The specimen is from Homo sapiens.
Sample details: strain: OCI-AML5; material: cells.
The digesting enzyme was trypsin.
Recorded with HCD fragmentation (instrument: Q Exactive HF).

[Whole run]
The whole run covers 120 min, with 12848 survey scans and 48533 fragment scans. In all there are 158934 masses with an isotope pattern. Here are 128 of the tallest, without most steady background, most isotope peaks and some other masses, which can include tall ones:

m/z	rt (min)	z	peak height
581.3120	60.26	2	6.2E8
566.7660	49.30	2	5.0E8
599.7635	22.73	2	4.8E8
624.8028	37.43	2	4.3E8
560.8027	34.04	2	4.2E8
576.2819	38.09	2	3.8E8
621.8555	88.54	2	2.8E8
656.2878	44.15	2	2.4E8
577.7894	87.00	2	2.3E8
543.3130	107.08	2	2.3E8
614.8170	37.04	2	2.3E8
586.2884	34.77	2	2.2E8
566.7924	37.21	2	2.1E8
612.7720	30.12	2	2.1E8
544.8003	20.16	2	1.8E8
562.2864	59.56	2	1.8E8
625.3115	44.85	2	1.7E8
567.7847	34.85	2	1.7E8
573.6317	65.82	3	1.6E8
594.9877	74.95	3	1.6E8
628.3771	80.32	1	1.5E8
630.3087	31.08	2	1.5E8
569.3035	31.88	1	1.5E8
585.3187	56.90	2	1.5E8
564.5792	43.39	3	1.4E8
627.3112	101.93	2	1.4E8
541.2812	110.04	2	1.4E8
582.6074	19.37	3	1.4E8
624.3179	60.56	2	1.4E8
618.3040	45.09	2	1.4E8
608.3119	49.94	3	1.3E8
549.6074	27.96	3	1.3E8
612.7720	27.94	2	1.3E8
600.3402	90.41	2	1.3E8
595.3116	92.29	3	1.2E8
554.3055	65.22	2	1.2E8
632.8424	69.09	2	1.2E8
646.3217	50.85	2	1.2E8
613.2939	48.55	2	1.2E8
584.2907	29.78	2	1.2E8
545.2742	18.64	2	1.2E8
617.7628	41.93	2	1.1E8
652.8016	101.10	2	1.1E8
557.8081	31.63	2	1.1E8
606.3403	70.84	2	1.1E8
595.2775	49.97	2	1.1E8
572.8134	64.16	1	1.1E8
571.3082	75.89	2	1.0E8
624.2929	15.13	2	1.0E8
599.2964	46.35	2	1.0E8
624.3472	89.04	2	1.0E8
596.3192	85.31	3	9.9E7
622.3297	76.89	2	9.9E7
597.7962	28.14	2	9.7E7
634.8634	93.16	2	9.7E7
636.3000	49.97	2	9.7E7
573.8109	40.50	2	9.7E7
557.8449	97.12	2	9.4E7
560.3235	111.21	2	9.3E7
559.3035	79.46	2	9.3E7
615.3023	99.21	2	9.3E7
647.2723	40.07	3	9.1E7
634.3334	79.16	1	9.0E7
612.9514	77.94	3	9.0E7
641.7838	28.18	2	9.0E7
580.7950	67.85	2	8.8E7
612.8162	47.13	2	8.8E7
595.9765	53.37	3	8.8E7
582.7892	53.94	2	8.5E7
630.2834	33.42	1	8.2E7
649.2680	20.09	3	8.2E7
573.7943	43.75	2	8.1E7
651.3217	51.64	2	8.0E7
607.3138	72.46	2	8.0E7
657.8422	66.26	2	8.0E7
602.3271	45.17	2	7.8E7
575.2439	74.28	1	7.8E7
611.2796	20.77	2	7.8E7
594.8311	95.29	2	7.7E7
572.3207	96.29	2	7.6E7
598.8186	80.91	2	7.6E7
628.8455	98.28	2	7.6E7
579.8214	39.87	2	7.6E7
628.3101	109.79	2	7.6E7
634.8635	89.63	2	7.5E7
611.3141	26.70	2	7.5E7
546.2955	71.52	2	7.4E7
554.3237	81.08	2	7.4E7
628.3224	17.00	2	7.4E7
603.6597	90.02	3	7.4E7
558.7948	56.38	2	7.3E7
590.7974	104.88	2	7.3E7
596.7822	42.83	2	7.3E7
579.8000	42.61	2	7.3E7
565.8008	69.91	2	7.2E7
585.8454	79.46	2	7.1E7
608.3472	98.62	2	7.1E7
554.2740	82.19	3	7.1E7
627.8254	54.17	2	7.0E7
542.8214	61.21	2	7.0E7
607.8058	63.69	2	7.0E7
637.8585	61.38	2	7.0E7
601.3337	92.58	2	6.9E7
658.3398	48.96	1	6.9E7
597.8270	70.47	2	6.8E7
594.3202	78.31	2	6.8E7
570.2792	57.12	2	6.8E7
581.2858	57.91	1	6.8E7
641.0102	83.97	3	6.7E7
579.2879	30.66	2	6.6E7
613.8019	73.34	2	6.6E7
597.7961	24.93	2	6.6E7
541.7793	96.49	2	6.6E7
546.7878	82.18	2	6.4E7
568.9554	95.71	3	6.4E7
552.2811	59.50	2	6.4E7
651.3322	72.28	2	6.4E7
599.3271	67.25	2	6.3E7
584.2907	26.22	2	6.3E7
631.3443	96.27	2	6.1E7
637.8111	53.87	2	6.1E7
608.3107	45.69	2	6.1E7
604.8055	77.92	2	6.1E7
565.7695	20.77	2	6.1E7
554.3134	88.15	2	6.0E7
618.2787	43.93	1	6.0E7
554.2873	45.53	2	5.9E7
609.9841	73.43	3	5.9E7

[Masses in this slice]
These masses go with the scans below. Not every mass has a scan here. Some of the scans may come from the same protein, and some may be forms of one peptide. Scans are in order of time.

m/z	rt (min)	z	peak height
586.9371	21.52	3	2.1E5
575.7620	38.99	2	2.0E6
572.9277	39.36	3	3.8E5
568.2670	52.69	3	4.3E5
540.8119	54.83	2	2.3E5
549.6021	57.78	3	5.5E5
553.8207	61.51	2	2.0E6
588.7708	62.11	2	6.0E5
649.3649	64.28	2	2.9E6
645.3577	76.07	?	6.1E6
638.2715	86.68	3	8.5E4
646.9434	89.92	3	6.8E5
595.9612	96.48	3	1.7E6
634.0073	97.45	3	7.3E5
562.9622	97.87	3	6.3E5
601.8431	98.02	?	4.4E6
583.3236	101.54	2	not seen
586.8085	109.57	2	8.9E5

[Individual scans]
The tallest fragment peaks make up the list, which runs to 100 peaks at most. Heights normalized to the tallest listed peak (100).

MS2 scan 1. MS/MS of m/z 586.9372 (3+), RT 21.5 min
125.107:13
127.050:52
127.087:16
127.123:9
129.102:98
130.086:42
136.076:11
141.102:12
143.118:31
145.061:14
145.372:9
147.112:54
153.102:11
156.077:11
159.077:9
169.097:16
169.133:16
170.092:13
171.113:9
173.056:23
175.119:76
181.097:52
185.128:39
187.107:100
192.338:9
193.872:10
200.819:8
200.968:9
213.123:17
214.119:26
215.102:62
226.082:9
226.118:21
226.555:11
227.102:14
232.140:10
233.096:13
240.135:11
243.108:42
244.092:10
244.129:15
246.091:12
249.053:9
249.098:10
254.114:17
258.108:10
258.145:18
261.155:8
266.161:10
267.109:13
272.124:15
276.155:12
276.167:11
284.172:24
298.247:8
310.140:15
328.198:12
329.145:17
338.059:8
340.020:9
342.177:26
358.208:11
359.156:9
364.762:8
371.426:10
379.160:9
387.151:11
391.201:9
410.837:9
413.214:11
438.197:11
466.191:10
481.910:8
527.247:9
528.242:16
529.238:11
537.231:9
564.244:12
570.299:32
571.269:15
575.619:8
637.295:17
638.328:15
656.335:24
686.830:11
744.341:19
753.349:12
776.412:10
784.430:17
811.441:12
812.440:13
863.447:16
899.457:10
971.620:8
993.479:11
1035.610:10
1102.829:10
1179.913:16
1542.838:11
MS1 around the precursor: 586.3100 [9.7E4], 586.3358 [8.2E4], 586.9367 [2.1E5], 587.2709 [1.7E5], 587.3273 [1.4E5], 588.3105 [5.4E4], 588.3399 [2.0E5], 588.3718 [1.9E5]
Peptide matches:
1. GDVDVNMEDKKDEHK | very strong, 99%
Protein: 1-phosphatidylinositol 4,5-bisphosphate phosphodiesterase gamma-2 (PLCG2, P16885)
Peak assignments: 129.102 (y(1)-H2O); 130.086 (y(1)-NH3); 145.061 (a(2)); 147.112 (y(1)); 173.056 (b(2)); 244.129 (a(3)); 254.114 (b(3)-H2O); 266.161 (y(2)-H2O); 272.124 (b(3)); 284.172 (y(2)); 329.145 (int DVN); 359.156 (a(4)); 387.151 (b(4)); 413.214 (y(3)); 528.242 (y(4)); 571.269 (y(9)-H2O++); 637.295 (y(10)++); 638.328 (y(5)-H2O); 656.335 (y(5)); 686.830 (y(11)++); 744.341 (y(12)++); 784.430 (y(6)); 899.457 (y(7))

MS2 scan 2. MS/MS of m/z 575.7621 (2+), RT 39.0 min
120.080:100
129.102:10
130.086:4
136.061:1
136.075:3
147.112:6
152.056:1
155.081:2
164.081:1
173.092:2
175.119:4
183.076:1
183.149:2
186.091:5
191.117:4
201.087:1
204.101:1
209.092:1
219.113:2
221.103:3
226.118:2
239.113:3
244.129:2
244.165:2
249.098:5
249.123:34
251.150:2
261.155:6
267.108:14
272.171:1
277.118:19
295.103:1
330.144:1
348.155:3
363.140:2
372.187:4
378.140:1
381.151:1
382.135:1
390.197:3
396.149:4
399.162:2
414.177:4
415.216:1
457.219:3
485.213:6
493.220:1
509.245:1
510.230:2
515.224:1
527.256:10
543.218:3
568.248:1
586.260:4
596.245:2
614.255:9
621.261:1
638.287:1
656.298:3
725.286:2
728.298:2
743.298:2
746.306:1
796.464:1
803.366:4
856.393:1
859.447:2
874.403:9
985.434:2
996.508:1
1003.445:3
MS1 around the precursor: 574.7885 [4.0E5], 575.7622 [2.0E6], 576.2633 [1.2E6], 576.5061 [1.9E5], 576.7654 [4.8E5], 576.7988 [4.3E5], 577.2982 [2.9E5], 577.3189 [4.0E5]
Peptide matches:
1. FEAFEHENK | very strong, 99%
Protein: Vacuolar protein sorting-associated protein 29 (VPS29, Q9UBQ0)
Peak assignments: 120.080 (F immonium); 129.102 (y(1)-H2O); 130.086 (y(1)-NH3); 147.112 (y(1)); 173.092 (int EA-CO); 183.076 (int EA-H2O); 191.117 (int AF-CO); 201.087 (int EA); 219.113 (int AF); 239.113 (int EH-CO); 244.129 (y(2)-NH3); 249.098 (int EH-H2O); 249.123 (a(2)); 261.155 (y(2)); 267.108 (int EH); 277.118 (b(2)); 330.144 (b(3)-H2O); 348.155 (b(3)); 363.140 (int HEN-H2O); 372.187 (y(3)-H2O); 378.140 (int EHE-H2O); 381.151 (int HEN); 390.197 (y(3)); 396.149 (int EHE); 414.177 (int FEH); 485.213 (int AFEH); 493.220 (y(8)-H2O++); 509.245 (y(4)-H2O); 510.230 (y(4)-NH3); 527.256 (y(4)); 543.218 (int FEHE); 638.287 (y(5)-H2O); 656.298 (y(5)); 803.366 (y(6)); 856.393 (y(7)-H2O); 874.403 (y(7)); 985.434 (y(8)-H2O); 1003.445 (y(8))

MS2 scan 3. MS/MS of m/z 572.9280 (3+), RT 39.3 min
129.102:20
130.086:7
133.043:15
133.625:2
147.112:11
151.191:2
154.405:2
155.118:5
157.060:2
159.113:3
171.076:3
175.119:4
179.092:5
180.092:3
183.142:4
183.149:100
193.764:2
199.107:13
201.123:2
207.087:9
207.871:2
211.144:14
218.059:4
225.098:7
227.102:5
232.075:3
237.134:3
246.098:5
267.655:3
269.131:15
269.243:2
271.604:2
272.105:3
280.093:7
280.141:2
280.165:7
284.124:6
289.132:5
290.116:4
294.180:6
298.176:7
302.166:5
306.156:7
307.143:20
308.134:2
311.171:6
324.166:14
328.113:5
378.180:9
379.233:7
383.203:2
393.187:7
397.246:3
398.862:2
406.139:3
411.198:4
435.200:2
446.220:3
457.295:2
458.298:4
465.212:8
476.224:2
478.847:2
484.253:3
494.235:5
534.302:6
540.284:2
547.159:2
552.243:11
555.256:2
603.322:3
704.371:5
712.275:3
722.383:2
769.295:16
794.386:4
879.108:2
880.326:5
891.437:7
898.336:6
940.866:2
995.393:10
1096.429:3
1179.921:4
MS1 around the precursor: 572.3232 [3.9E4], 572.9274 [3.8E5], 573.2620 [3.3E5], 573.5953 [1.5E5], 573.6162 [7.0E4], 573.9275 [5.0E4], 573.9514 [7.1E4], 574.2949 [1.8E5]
Peptide matches:
1. (+26)-AISVHSTPEGC(cam)SSAC(cam)K | strong, 85%
Protein: Insulin-like growth factor 2 mRNA-binding protein 1 (IGF2BP1, Q9NZI8)
Peak assignments: 129.102 (y(1)-H2O); 130.086 (y(1)-NH3); 133.043 (C(cam) immonium); 147.112 (y(1)); 183.149 (a(2)); 199.107 (int TP); 201.123 (int IS); 207.087 (int HS-H2O); 211.144 (b(2)); 218.059 (int GC(cam)); 225.098 (int HS); 227.102 (int PE); 232.075 (int AC(cam)); 237.134 (int VH); 267.655 (b(5)++); 280.165 (b(3)-H2O); 284.124 (int PEG); 289.132 (y(2)-H2O); 290.116 (y(2)-NH3); 298.176 (b(3)); 302.166 (b(6)-H2O++); 306.156 (int SVH-H2O); 307.143 (y(2)); 311.171 (b(6)++); 324.166 (int SVH); 378.180 (y(3)); 379.233 (b(4)-H2O); 397.246 (b(4)); 406.139 (int C(cam)SSA); 411.198 (int SVHS); 465.212 (y(4)); 534.302 (b(5)); 552.243 (y(5)); 603.322 (b(6)-H2O); 704.371 (b(7)-H2O); 712.275 (y(6)); 722.383 (b(7)); 769.295 (y(7)); 880.326 (y(8)-H2O); 898.336 (y(8)); 995.393 (y(9)); 1096.429 (y(10))

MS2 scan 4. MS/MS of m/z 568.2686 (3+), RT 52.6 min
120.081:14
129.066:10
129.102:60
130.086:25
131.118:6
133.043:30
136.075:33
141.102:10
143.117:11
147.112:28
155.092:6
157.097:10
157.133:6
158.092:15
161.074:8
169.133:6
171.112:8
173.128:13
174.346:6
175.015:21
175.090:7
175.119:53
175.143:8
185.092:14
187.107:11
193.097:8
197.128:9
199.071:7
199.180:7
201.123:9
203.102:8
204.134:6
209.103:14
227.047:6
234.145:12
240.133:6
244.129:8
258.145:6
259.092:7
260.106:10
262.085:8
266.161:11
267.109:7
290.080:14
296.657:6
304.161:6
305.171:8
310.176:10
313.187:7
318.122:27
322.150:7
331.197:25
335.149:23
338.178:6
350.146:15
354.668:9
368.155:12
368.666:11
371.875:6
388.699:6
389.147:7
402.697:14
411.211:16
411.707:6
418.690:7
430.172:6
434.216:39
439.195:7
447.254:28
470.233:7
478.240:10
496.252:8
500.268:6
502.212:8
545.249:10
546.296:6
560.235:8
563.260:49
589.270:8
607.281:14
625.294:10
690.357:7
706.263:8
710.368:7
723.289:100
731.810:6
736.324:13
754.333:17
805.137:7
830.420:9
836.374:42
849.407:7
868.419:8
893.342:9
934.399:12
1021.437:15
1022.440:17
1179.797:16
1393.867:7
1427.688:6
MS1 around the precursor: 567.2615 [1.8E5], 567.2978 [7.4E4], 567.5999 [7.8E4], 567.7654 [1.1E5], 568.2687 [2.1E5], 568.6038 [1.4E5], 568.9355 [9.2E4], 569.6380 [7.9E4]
Peptide matches:
1. ETHKEEILC(cam)EVC(cam)R | very strong, 99%
Protein: Transcription factor IIIA (GTF3A, Q92664)
Peak assignments: 133.043 (C(cam) immonium); 158.092 (y(1)-NH3); 175.119 (y(1)); 203.102 (a(2)); 318.122 (y(2)-NH3); 335.149 (y(2)); 350.146 (b(3)-H2O); 368.155 (b(3)); 368.666 (b(6)-H2O++); 389.147 (int C(cam)EV); 418.690 (y(6)++); 434.216 (y(3)); 478.240 (b(4)-H2O); 496.252 (b(4)); 500.268 (int KEEI); 545.249 (y(4)-H2O); 563.260 (y(4)); 607.281 (b(5)-H2O); 625.294 (b(5)); 706.263 (y(5)-NH3); 723.289 (y(5)); 736.324 (b(6)-H2O); 754.333 (b(6)); 836.374 (y(6)); 849.407 (b(7)-H2O)

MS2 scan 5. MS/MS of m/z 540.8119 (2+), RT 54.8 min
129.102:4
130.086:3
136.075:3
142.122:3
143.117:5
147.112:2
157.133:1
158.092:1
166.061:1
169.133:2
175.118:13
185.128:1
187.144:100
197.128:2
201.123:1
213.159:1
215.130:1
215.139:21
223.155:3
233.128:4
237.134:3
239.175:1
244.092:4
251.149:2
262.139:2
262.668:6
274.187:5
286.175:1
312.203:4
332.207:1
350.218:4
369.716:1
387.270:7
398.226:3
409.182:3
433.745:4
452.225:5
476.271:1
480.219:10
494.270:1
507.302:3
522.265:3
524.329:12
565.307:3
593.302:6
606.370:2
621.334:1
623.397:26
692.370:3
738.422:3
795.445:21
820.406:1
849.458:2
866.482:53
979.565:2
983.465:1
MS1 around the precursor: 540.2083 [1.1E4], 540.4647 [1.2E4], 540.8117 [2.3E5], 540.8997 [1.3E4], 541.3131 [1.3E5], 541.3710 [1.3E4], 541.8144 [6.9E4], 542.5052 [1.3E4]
Peptide matches:
1. TLAGDVHIVR | very strong, 99%
Protein: Vacuolar protein sorting-associated protein 29 (VPS29, Q9UBQ0)
Peak assignments: 157.133 (int LA-CO); 158.092 (y(1)-NH3); 175.118 (y(1)); 185.128 (int LA); 187.144 (a(2)); 197.128 (b(2)-H2O); 213.159 (int IV); 215.139 (b(2)); 223.155 (int HI-CO); 237.134 (int VH); 244.092 (int AGD); 251.149 (int HI); 274.187 (y(2)); 286.175 (b(3)); 312.203 (y(5)++); 350.218 (int VHI); 369.716 (y(6)++); 387.270 (y(3)); 398.226 (y(7)++); 409.182 (int GDVH); 433.745 (y(8)++); 507.302 (y(4)-NH3); 524.329 (y(4)); 606.370 (y(5)-NH3); 623.397 (y(5)); 738.422 (y(6)); 795.445 (y(7)); 849.458 (y(8)-NH3); 866.482 (y(8)); 979.565 (y(9))

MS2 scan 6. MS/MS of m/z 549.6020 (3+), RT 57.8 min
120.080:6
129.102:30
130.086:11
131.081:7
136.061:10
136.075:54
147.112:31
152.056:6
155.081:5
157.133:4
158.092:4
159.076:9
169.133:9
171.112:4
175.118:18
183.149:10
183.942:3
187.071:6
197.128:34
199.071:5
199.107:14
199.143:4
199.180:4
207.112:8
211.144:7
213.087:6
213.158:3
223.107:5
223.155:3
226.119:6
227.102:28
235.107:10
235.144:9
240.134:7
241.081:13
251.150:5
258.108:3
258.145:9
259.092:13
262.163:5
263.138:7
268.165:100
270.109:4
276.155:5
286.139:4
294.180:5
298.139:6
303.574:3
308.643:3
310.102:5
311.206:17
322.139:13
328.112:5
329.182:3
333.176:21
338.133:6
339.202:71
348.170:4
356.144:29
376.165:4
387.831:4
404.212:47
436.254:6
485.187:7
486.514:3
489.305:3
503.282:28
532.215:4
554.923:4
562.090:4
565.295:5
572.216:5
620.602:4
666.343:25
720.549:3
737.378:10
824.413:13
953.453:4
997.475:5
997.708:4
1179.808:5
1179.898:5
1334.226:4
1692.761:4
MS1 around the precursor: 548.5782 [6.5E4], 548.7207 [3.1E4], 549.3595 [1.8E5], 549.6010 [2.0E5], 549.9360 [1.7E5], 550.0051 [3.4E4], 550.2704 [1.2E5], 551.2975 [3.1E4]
Peptide matches:
1. (+26)-LGAAPEEESAYVAGEK | strong, 90%
Protein: NSFL1 cofactor p47 (NSFL1C, Q9UNZ2)
Peak assignments: 129.102 (y(1)-H2O); 130.086 (y(1)-NH3); 131.081 (int SA-CO); 136.075 (Y immonium); 147.112 (y(1)); 159.076 (int SA); 169.133 (a(2)); 171.112 (int VA); 187.071 (int GE); 197.128 (b(2)); 199.107 (int PE-CO); 207.112 (int AY-CO); 227.102 (int PE); 235.107 (int AY); 235.144 (int YV-CO); 240.134 (int AAP); 241.081 (int EE-H2O); 258.108 (int AGE); 258.145 (y(2)-H2O); 259.092 (int EE); 263.138 (int YV); 268.165 (b(3)); 276.155 (y(2)); 298.139 (int APE); 311.206 (a(4)); 322.139 (int SAY); 333.176 (y(3)); 338.133 (int PEE-H2O); 339.202 (b(4)); 356.144 (int PEE); 404.212 (y(4)); 436.254 (b(5)); 485.187 (int PEEE); 503.282 (y(5)); 565.295 (b(6)); 572.216 (int PEEES); 666.343 (y(6)); 737.378 (y(7)); 824.413 (y(8)); 953.453 (y(9))

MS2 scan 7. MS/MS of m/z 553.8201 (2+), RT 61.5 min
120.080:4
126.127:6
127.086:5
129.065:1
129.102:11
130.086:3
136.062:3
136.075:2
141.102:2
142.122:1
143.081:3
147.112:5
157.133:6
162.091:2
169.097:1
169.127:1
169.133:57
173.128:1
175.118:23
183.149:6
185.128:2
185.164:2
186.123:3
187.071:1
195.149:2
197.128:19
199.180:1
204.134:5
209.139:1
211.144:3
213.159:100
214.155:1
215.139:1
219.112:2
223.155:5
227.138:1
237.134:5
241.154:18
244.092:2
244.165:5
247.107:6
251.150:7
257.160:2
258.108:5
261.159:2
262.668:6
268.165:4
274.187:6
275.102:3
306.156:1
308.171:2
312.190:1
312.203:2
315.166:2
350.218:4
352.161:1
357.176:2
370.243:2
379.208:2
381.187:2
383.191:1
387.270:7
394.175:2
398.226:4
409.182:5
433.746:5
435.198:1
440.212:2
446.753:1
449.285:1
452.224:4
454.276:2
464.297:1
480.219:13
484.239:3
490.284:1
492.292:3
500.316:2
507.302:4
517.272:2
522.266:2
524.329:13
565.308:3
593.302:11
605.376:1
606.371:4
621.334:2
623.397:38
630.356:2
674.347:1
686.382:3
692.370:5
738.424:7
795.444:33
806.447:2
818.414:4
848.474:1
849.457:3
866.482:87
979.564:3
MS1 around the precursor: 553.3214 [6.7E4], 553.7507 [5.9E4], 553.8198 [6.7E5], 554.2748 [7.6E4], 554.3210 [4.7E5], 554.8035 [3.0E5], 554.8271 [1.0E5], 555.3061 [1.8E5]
Compared with scan 5, this peptide measures about 26.02 Da heavier. The peaks in common include that scan's y(5), y(5)++, y(6), y(7), y(7)++, y(8), y(8)++ and y(9). Shifted by that mass: scan 5's b(2) to 241.154, b(3) to 312.190.
Peptide matches:
1. (+26)-TLAGDVHIVR | strong, 85%
Protein: Vacuolar protein sorting-associated protein 29 (VPS29, Q9UBQ0)
Peak assignments: 129.065 (int AG); 157.133 (int LA-CO); 175.118 (y(1)); 185.128 (int LA); 209.139 (int VH-CO); 213.159 (a(2)); 223.155 (int HI-CO); 237.134 (int VH); 241.154 (b(2)); 244.092 (int AGD); 251.150 (int HI); 257.160 (y(2)-NH3); 274.187 (y(2)); 312.190 (b(3)); 312.203 (y(5)++); 350.218 (int VHI); 352.161 (int DVH); 357.176 (int LAGD); 370.243 (y(3)-NH3); 387.270 (y(3)); 398.226 (y(7)++); 409.182 (int GDVH); 433.746 (y(8)++); 449.285 (int VHIV); 484.239 (b(5)); 490.284 (y(9)++); 507.302 (y(4)-NH3); 524.329 (y(4)); 606.371 (y(5)-NH3); 623.397 (y(5)); 738.424 (y(6)); 795.444 (y(7)); 848.474 (y(8)-H2O); 849.457 (y(8)-NH3); 866.482 (y(8)); 979.564 (y(9))

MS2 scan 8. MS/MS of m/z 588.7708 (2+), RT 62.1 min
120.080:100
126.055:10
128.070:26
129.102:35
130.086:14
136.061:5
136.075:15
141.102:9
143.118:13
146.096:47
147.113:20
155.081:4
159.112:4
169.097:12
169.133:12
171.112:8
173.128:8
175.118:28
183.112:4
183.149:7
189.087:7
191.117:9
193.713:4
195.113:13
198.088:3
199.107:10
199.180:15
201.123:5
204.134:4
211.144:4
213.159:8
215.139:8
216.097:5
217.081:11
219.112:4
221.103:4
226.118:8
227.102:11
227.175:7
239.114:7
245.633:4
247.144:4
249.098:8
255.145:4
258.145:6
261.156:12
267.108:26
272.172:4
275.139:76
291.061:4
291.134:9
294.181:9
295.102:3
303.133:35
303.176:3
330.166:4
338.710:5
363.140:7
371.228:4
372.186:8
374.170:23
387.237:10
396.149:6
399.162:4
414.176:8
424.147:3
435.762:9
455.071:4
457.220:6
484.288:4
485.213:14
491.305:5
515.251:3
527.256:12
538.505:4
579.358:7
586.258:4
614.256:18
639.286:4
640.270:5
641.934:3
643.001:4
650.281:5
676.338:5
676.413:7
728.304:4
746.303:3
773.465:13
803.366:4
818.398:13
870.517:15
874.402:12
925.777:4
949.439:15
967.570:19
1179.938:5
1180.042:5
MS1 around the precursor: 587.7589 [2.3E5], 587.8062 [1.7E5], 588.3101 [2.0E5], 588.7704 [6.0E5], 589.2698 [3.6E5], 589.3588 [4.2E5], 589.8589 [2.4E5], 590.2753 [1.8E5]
Relative to scan 2, this peptide measures about 26.02 Da heavier. The peaks in common include scan 2's y(1), y(2), y(4), y(6) and y(7). Shifted by that mass: that scan's b(2) to 303.133, b(3) to 374.170.
Peptide matches:
1. (+26)-FEAFEHENK | strong, 85%
Protein: Vacuolar protein sorting-associated protein 29 (VPS29, Q9UBQ0)
Peak assignments: 120.080 (F immonium); 129.102 (y(1)-H2O); 130.086 (y(1)-NH3); 146.096 (a(1)); 147.113 (y(1)); 261.156 (y(2)); 275.139 (a(2)); 303.133 (b(2)); 372.186 (y(3)-H2O); 374.170 (b(3)); 396.149 (int EHE); 414.176 (int FEH); 485.213 (int AFEH); 527.256 (y(4)); 650.281 (b(5)); 803.366 (y(6)); 874.402 (y(7))

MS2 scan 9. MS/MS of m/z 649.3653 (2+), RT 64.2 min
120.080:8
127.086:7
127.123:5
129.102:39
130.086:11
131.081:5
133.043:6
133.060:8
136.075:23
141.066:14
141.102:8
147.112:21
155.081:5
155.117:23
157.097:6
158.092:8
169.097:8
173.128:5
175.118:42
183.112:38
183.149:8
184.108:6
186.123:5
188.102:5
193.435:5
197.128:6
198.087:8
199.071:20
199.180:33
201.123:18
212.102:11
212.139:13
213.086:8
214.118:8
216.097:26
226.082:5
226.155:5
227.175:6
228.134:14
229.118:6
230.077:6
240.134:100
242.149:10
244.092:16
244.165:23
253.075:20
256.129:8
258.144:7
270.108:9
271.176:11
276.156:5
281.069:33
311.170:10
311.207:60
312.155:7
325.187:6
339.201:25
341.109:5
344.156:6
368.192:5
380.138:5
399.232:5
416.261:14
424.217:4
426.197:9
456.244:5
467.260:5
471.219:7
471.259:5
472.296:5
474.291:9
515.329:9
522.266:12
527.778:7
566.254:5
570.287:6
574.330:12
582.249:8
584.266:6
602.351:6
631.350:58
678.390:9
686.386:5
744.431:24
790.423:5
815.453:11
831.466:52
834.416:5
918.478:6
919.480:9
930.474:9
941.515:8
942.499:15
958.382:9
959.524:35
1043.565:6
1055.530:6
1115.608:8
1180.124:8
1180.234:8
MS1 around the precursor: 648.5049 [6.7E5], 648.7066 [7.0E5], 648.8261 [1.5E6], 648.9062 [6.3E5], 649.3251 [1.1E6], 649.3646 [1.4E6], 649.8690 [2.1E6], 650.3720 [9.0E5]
Peptide matches:
1. (+26)-VGGVQSLGGTGALR | strong, 90%
Protein: Aspartate aminotransferase, cytoplasmic (GOT1, P17174)
Peak assignments: 155.117 (a(2)); 158.092 (y(1)-NH3); 175.118 (y(1)); 183.112 (b(2)); 198.087 (int GGT-H2O); 212.139 (a(3)); 214.118 (int GGV); 216.097 (int GGT); 228.134 (int LGG); 240.134 (b(3)); 242.149 (int GAL); 258.144 (int SLG); 271.176 (y(2)-NH3); 311.207 (a(4)); 339.201 (b(4)); 399.232 (y(4)-NH3); 416.261 (y(4)); 467.260 (b(5)); 471.259 (y(10)-H2O++); 574.330 (y(6)); 631.350 (y(7)); 744.431 (y(8)); 831.466 (y(9)); 941.515 (y(10)-H2O); 942.499 (y(10)-NH3); 959.524 (y(10)); 1115.608 (y(12))

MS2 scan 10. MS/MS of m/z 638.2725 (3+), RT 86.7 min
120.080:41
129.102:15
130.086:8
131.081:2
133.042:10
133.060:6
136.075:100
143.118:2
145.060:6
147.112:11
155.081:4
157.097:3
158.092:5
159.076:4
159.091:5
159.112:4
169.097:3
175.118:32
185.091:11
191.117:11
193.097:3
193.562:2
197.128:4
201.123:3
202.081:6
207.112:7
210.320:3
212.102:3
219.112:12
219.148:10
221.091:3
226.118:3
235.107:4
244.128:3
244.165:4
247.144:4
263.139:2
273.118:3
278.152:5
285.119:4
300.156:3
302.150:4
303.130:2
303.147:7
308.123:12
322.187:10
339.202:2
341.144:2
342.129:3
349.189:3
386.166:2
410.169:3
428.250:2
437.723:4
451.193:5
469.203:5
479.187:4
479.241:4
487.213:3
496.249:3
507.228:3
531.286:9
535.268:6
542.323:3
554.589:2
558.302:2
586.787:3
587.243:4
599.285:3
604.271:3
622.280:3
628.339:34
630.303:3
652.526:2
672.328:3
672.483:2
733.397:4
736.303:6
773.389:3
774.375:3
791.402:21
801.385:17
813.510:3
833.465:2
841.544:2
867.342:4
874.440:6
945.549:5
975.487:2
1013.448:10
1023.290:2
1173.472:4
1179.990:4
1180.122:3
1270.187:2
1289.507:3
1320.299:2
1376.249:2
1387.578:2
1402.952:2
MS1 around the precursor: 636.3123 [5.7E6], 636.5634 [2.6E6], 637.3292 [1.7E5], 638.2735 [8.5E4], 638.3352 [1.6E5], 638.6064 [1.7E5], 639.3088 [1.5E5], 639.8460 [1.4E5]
Peptide matches:
1. SGYAFVDC(cam)PDEHWAMK | very strong, 99%
Protein: Insulin-like growth factor 2 mRNA-binding protein 1 (IGF2BP1, Q9NZI8)
Peak assignments: 120.080 (F immonium); 129.102 (y(1)-H2O); 130.086 (y(1)-NH3); 133.042 (C(cam) immonium); 136.075 (Y immonium); 145.060 (b(2)); 147.112 (y(1)); 159.091 (W immonium); 278.152 (y(2)); 308.123 (b(3)); 342.129 (int PDE); 349.189 (y(3)); 479.187 (int PDEH); 507.228 (y(8)++); 535.268 (y(4)); 587.243 (y(9)++); 672.328 (y(5)); 736.303 (int PDEHWA); 1013.448 (y(8)); 1173.472 (y(9)); 1387.578 (y(11))

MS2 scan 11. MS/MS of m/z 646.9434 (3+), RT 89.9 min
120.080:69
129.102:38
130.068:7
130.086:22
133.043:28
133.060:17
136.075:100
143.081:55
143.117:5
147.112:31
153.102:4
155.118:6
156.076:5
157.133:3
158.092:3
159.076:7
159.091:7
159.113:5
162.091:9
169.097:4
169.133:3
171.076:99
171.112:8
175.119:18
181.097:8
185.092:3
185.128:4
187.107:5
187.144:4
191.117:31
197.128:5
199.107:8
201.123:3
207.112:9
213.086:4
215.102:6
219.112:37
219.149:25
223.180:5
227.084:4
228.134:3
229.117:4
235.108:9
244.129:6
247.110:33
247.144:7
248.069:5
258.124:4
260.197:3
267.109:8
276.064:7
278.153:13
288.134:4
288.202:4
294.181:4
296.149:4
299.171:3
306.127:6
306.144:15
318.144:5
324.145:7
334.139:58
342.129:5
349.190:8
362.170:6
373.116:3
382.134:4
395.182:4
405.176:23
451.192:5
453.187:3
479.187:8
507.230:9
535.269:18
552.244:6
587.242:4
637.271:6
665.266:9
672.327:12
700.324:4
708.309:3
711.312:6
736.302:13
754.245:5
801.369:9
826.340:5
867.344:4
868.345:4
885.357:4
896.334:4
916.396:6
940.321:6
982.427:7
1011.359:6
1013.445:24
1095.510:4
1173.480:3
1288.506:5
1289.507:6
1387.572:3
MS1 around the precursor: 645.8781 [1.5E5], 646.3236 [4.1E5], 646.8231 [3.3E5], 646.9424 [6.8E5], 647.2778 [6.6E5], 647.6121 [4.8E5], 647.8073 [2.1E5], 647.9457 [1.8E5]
Compared with scan 10, this peptide measures about 26.01 Da heavier. The peaks in common include that scan's y(3), y(4), y(5), y(8), y(8)++, y(9), y(9)++ and y(11). Shifted by that mass: that scan's b(2) to 171.076, b(3) to 334.139.
Peptide matches:
1. (+26)-SGYAFVDC(cam)PDEHWAMK | strong, 90%
Protein: Insulin-like growth factor 2 mRNA-binding protein 1 (IGF2BP1, Q9NZI8)
Peak assignments: 120.080 (F immonium); 129.102 (y(1)-H2O); 130.086 (y(1)-NH3); 133.043 (C(cam) immonium); 136.075 (Y immonium); 143.081 (a(2)); 147.112 (y(1)); 159.091 (W immonium); 171.076 (b(2)); 185.092 (int PD-CO); 187.107 (int VD-CO); 191.117 (int AF-CO); 207.112 (int YA-CO); 213.086 (int PD); 215.102 (int VD); 219.112 (int AF); 219.149 (int FV-CO); 235.108 (int YA); 247.144 (int FV); 248.069 (int DC(cam)-CO); 258.124 (int WA); 267.109 (int EH); 276.064 (int DC(cam)); 278.153 (y(2)); 296.149 (int HW-CO); 306.144 (a(3)); 324.145 (int HW); 334.139 (b(3)); 342.129 (int PDE); 349.190 (y(3)); 362.170 (int FVD); 373.116 (int DC(cam)P); 382.134 (int DEH); 395.182 (int HWA); 405.176 (b(4)); 453.187 (int EHW); 479.187 (int PDEH); 507.230 (y(8)++); 535.269 (y(4)); 552.244 (b(5)); 587.242 (y(9)++); 665.266 (int PDEHW); 672.327 (y(5)); 736.302 (int PDEHWA); 801.369 (y(6)); 916.396 (y(7)); 1013.445 (y(8)); 1173.480 (y(9)); 1288.506 (y(10)); 1289.507 (y(10) M+1); 1387.572 (y(11))

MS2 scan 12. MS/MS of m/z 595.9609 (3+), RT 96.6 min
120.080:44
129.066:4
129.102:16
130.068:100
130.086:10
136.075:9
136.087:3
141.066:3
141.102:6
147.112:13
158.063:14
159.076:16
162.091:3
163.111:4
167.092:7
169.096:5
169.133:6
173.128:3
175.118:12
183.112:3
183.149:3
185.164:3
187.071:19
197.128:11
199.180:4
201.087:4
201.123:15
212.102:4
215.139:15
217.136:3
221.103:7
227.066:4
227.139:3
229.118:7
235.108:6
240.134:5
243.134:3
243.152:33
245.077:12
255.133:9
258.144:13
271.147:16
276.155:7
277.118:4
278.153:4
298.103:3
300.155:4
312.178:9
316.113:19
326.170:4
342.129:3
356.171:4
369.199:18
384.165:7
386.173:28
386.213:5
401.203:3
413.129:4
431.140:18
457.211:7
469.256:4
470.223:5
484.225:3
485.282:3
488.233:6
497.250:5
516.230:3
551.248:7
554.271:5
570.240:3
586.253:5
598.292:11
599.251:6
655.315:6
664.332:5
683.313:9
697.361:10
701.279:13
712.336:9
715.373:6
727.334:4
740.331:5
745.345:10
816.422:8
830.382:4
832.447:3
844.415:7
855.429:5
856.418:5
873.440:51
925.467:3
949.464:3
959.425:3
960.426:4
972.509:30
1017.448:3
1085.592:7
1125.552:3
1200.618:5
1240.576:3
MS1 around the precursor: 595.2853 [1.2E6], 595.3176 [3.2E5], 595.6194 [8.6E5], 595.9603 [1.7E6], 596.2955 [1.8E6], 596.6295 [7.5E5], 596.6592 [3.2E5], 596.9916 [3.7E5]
Peptide matches:
1. (+26)-MLDAEDIVGTARPDEK | strong, 90%
Protein: Alpha-actinin-1 (ACTN1, P12814)
Peak assignments: 129.102 (y(1)-H2O); 130.068 (a(1)); 130.086 (y(1)-NH3); 141.066 (int GT-H2O); 147.112 (y(1)); 158.063 (b(1)); 159.076 (int GT); 187.071 (int DA); 201.087 (int AE); 201.123 (int LD-CO); 227.066 (int ED-H2O); 229.118 (int LD); 243.152 (a(2)); 245.077 (int ED); 258.144 (y(2)-H2O); 271.147 (b(2)); 276.155 (y(2)); 298.103 (int DAE-H2O); 300.155 (int LDA); 316.113 (int DAE); 342.129 (int PDE); 386.173 (b(3)); 386.213 (int GTAR); 431.140 (int DAED); 457.211 (b(4)); 470.223 (y(4)-H2O); 488.233 (y(4)); 586.253 (b(5)); 697.361 (y(6)-H2O); 701.279 (b(6)); 715.373 (y(6)); 816.422 (y(7)); 855.429 (y(8)-H2O); 856.418 (y(8)-NH3); 873.440 (y(8)); 972.509 (y(9)); 1085.592 (y(10)); 1200.618 (y(11))

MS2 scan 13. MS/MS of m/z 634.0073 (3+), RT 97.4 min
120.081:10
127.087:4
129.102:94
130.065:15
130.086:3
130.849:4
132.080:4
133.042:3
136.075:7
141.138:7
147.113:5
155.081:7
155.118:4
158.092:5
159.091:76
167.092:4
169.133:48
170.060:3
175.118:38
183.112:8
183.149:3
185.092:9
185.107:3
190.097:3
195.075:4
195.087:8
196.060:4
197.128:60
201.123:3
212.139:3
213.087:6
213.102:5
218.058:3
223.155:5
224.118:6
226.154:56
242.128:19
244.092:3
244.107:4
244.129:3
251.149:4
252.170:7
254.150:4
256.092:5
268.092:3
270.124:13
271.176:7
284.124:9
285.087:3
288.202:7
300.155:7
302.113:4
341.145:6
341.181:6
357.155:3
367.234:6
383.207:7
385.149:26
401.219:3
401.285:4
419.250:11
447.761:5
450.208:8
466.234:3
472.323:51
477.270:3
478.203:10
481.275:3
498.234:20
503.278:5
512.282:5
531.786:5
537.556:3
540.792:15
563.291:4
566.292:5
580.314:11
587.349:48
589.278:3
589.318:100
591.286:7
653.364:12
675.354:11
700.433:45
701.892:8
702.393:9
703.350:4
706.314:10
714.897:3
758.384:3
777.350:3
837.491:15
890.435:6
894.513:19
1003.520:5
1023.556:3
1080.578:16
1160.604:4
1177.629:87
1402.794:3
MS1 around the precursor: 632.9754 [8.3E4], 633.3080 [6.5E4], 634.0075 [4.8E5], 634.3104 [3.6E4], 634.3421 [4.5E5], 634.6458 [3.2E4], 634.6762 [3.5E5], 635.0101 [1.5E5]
Peptide matches:
1. (+26)-LGWDPKPGEGHLDALLR | strong, 90%
Protein: Puromycin-sensitive aminopeptidase (NPEPPS, P55786)
Peak assignments: 127.087 (int PG-CO); 155.081 (int PG); 158.092 (y(1)-NH3); 159.091 (W immonium); 167.092 (int GH-CO); 169.133 (a(2)); 175.118 (y(1)); 185.092 (int DP-CO); 195.087 (int GH); 197.128 (b(2)); 213.087 (int DP); 223.155 (int HL-CO); 226.154 (int PK); 244.092 (int GEG); 244.107 (int GW); 251.149 (int HL); 271.176 (y(2)-NH3); 284.124 (int PGE); 288.202 (y(2)); 300.155 (int LDA); 302.113 (int WD); 341.145 (int PGEG); 341.181 (int DPK); 383.207 (b(3)); 401.285 (y(3)); 419.250 (y(7)++); 447.761 (y(8)++); 472.323 (y(4)); 478.203 (int PGEGH); 498.234 (b(4)); 503.278 (y(9)-H2O++); 512.282 (y(9)++); 531.786 (y(10)-H2O++); 540.792 (y(10)++); 566.292 (int PKPGEG); 580.314 (y(11)-H2O++); 587.349 (y(5)); 589.318 (y(11)++); 591.286 (int PGEGHL); 653.364 (y(12)++); 700.433 (y(6)); 701.892 (y(13)++); 702.393 (y(13)++ M+1); 837.491 (y(7)); 894.513 (y(8)); 1023.556 (y(9)); 1080.578 (y(10)); 1160.604 (y(11)-NH3); 1177.629 (y(11))

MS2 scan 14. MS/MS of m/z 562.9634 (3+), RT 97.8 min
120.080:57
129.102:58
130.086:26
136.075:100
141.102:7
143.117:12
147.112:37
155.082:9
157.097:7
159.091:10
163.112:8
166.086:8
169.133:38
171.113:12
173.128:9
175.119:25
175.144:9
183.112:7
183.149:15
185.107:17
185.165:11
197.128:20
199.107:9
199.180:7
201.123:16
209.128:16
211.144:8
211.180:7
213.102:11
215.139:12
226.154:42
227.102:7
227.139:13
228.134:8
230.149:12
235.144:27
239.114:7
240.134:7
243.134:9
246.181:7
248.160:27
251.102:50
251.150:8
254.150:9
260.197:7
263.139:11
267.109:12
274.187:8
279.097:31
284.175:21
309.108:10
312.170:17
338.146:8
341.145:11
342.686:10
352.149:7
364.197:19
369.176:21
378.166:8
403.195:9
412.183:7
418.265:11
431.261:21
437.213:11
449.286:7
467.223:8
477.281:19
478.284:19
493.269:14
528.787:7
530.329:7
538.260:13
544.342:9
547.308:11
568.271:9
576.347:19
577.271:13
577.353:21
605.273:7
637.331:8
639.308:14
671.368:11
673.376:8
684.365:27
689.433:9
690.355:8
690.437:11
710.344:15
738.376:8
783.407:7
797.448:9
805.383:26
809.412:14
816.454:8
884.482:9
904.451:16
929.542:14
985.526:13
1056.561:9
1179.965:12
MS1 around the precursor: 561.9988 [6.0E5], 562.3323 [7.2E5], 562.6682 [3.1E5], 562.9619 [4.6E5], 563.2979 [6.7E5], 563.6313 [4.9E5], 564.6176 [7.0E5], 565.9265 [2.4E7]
Peptide matches:
1. (+26)-NLDYVATSIHEAVTK | strong, 85%
Protein: Aspartate aminotransferase, cytoplasmic (GOT1, P17174)
Peak assignments: 129.102 (y(1)-H2O); 130.086 (y(1)-NH3); 136.075 (Y immonium); 147.112 (y(1)); 201.123 (y(4)-NH3++); 226.154 (a(2)); 230.149 (y(2)-H2O); 248.160 (y(2)); 254.150 (b(2)); 338.146 (int HEA); 342.686 (y(6)++); 352.149 (b(3)-NH3); 369.176 (b(3)); 378.166 (int DYV); 418.265 (y(4)); 437.213 (int HEAV); 467.223 (int SIHE); 493.269 (y(9)++); 528.787 (y(10)++); 547.308 (y(5)); 684.365 (y(6)); 797.448 (y(7)); 884.482 (y(8)); 985.526 (y(9)); 1056.561 (y(10))

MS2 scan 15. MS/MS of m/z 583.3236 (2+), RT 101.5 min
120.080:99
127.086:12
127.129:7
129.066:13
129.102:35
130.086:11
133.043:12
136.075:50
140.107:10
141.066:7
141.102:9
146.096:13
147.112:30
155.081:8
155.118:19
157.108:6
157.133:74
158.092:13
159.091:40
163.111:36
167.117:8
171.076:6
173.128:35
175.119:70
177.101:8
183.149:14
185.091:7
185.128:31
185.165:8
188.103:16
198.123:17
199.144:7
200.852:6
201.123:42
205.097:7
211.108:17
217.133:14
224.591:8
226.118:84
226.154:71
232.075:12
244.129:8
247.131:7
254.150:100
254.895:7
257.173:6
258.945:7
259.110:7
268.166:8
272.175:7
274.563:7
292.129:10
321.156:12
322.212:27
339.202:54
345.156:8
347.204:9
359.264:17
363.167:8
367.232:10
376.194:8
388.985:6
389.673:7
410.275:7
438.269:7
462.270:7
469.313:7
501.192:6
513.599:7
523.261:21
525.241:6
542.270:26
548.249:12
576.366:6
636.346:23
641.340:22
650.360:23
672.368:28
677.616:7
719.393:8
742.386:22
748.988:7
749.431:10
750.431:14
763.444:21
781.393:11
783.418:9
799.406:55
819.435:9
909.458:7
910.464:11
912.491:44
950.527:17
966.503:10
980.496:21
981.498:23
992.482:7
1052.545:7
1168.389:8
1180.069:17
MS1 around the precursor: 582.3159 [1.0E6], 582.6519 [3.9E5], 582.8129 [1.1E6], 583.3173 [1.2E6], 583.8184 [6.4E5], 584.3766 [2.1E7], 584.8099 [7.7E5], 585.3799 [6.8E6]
Peptide matches:
1. (+26)-LNLGTVGFYR | moderate, 80%
Protein: Puromycin-sensitive aminopeptidase (NPEPPS, P55786), if the peptide is right
Peak assignments: 120.080 (F immonium); 136.075 (Y immonium); 140.107 (b(1)); 157.108 (y(1)-H2O); 158.092 (y(1)-NH3); 175.119 (y(1)); 226.154 (a(2)); 254.150 (b(2)); 321.156 (y(2)-NH3); 367.232 (b(3)); 525.241 (y(4)-NH3); 542.270 (y(4)); 641.340 (y(5)); 742.386 (y(6)); 781.393 (y(7)-H2O); 799.406 (y(7)); 912.491 (y(8))

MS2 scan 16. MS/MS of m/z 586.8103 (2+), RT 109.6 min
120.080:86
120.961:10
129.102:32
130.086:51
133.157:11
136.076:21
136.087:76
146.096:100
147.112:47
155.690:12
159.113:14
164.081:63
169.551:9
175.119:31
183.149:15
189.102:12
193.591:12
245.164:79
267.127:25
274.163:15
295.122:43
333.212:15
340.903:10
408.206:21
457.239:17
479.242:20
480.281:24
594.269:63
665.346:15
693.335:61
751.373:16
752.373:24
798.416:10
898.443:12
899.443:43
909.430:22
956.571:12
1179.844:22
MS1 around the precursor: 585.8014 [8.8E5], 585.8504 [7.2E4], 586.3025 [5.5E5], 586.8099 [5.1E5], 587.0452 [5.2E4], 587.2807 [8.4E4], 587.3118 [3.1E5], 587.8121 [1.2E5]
Peptide matches:
1. (+26)-HMLADVFSVK | strong, 90%
Protein: Translin-associated protein X (TSNAX, Q99598)
Peak assignments: 120.080 (F immonium); 129.102 (y(1)-H2O); 130.086 (y(1)-NH3); 136.087 (a(1)); 147.112 (y(1)); 164.081 (b(1)); 267.127 (a(2)); 295.122 (b(2)); 333.212 (y(3)); 408.206 (b(3)); 479.242 (b(4)); 480.281 (y(4)); 594.269 (b(5)); 665.346 (a(6)); 693.335 (b(6)); 909.430 (b(8)-H2O)

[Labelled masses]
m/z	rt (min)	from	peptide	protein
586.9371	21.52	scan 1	GDVDVNMEDKKDEHK	PLCG2
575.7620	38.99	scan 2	FEAFEHENK	VPS29
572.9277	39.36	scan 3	(+26)-AISVHSTPEGC(cam)SSAC(cam)K	IGF2BP1
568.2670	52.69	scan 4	ETHKEEILC(cam)EVC(cam)R	GTF3A
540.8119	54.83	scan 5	TLAGDVHIVR	VPS29
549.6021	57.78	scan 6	(+26)-LGAAPEEESAYVAGEK	NSFL1C
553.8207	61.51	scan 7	(+26)-TLAGDVHIVR	VPS29
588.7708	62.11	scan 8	(+26)-FEAFEHENK	VPS29
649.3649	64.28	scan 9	(+26)-VGGVQSLGGTGALR	GOT1
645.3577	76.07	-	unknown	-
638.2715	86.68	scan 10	SGYAFVDC(cam)PDEHWAMK	IGF2BP1
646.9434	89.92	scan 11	(+26)-SGYAFVDC(cam)PDEHWAMK	IGF2BP1
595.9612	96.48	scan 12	(+26)-MLDAEDIVGTARPDEK	ACTN1
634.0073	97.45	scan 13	(+26)-LGWDPKPGEGHLDALLR	NPEPPS
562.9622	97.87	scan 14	(+26)-NLDYVATSIHEAVTK	GOT1
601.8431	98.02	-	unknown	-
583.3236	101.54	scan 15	(+26)-LNLGTVGFYR (uncertain)	NPEPPS, if the peptide is right
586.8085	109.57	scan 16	(+26)-HMLADVFSVK	TSNAX

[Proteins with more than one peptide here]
- Scans 2, 5, 7 and 8: 2 peptides of Vacuolar protein sorting-associated protein 29 (VPS29, Q9UBQ0). These scans cover residues 51-60 and 119-127 of its 182 residues.
- Scans 3, 10 and 11: 2 peptides of Insulin-like growth factor 2 mRNA-binding protein 1 (IGF2BP1, Q9NZI8). These scans cover residues 37-52 and 243-258 of its 577 residues.
- Scans 9 and 14: 2 peptides of Aspartate aminotransferase, cytoplasmic (GOT1, P17174). These scans cover residues 101-114 and 397-411 of its 413 residues.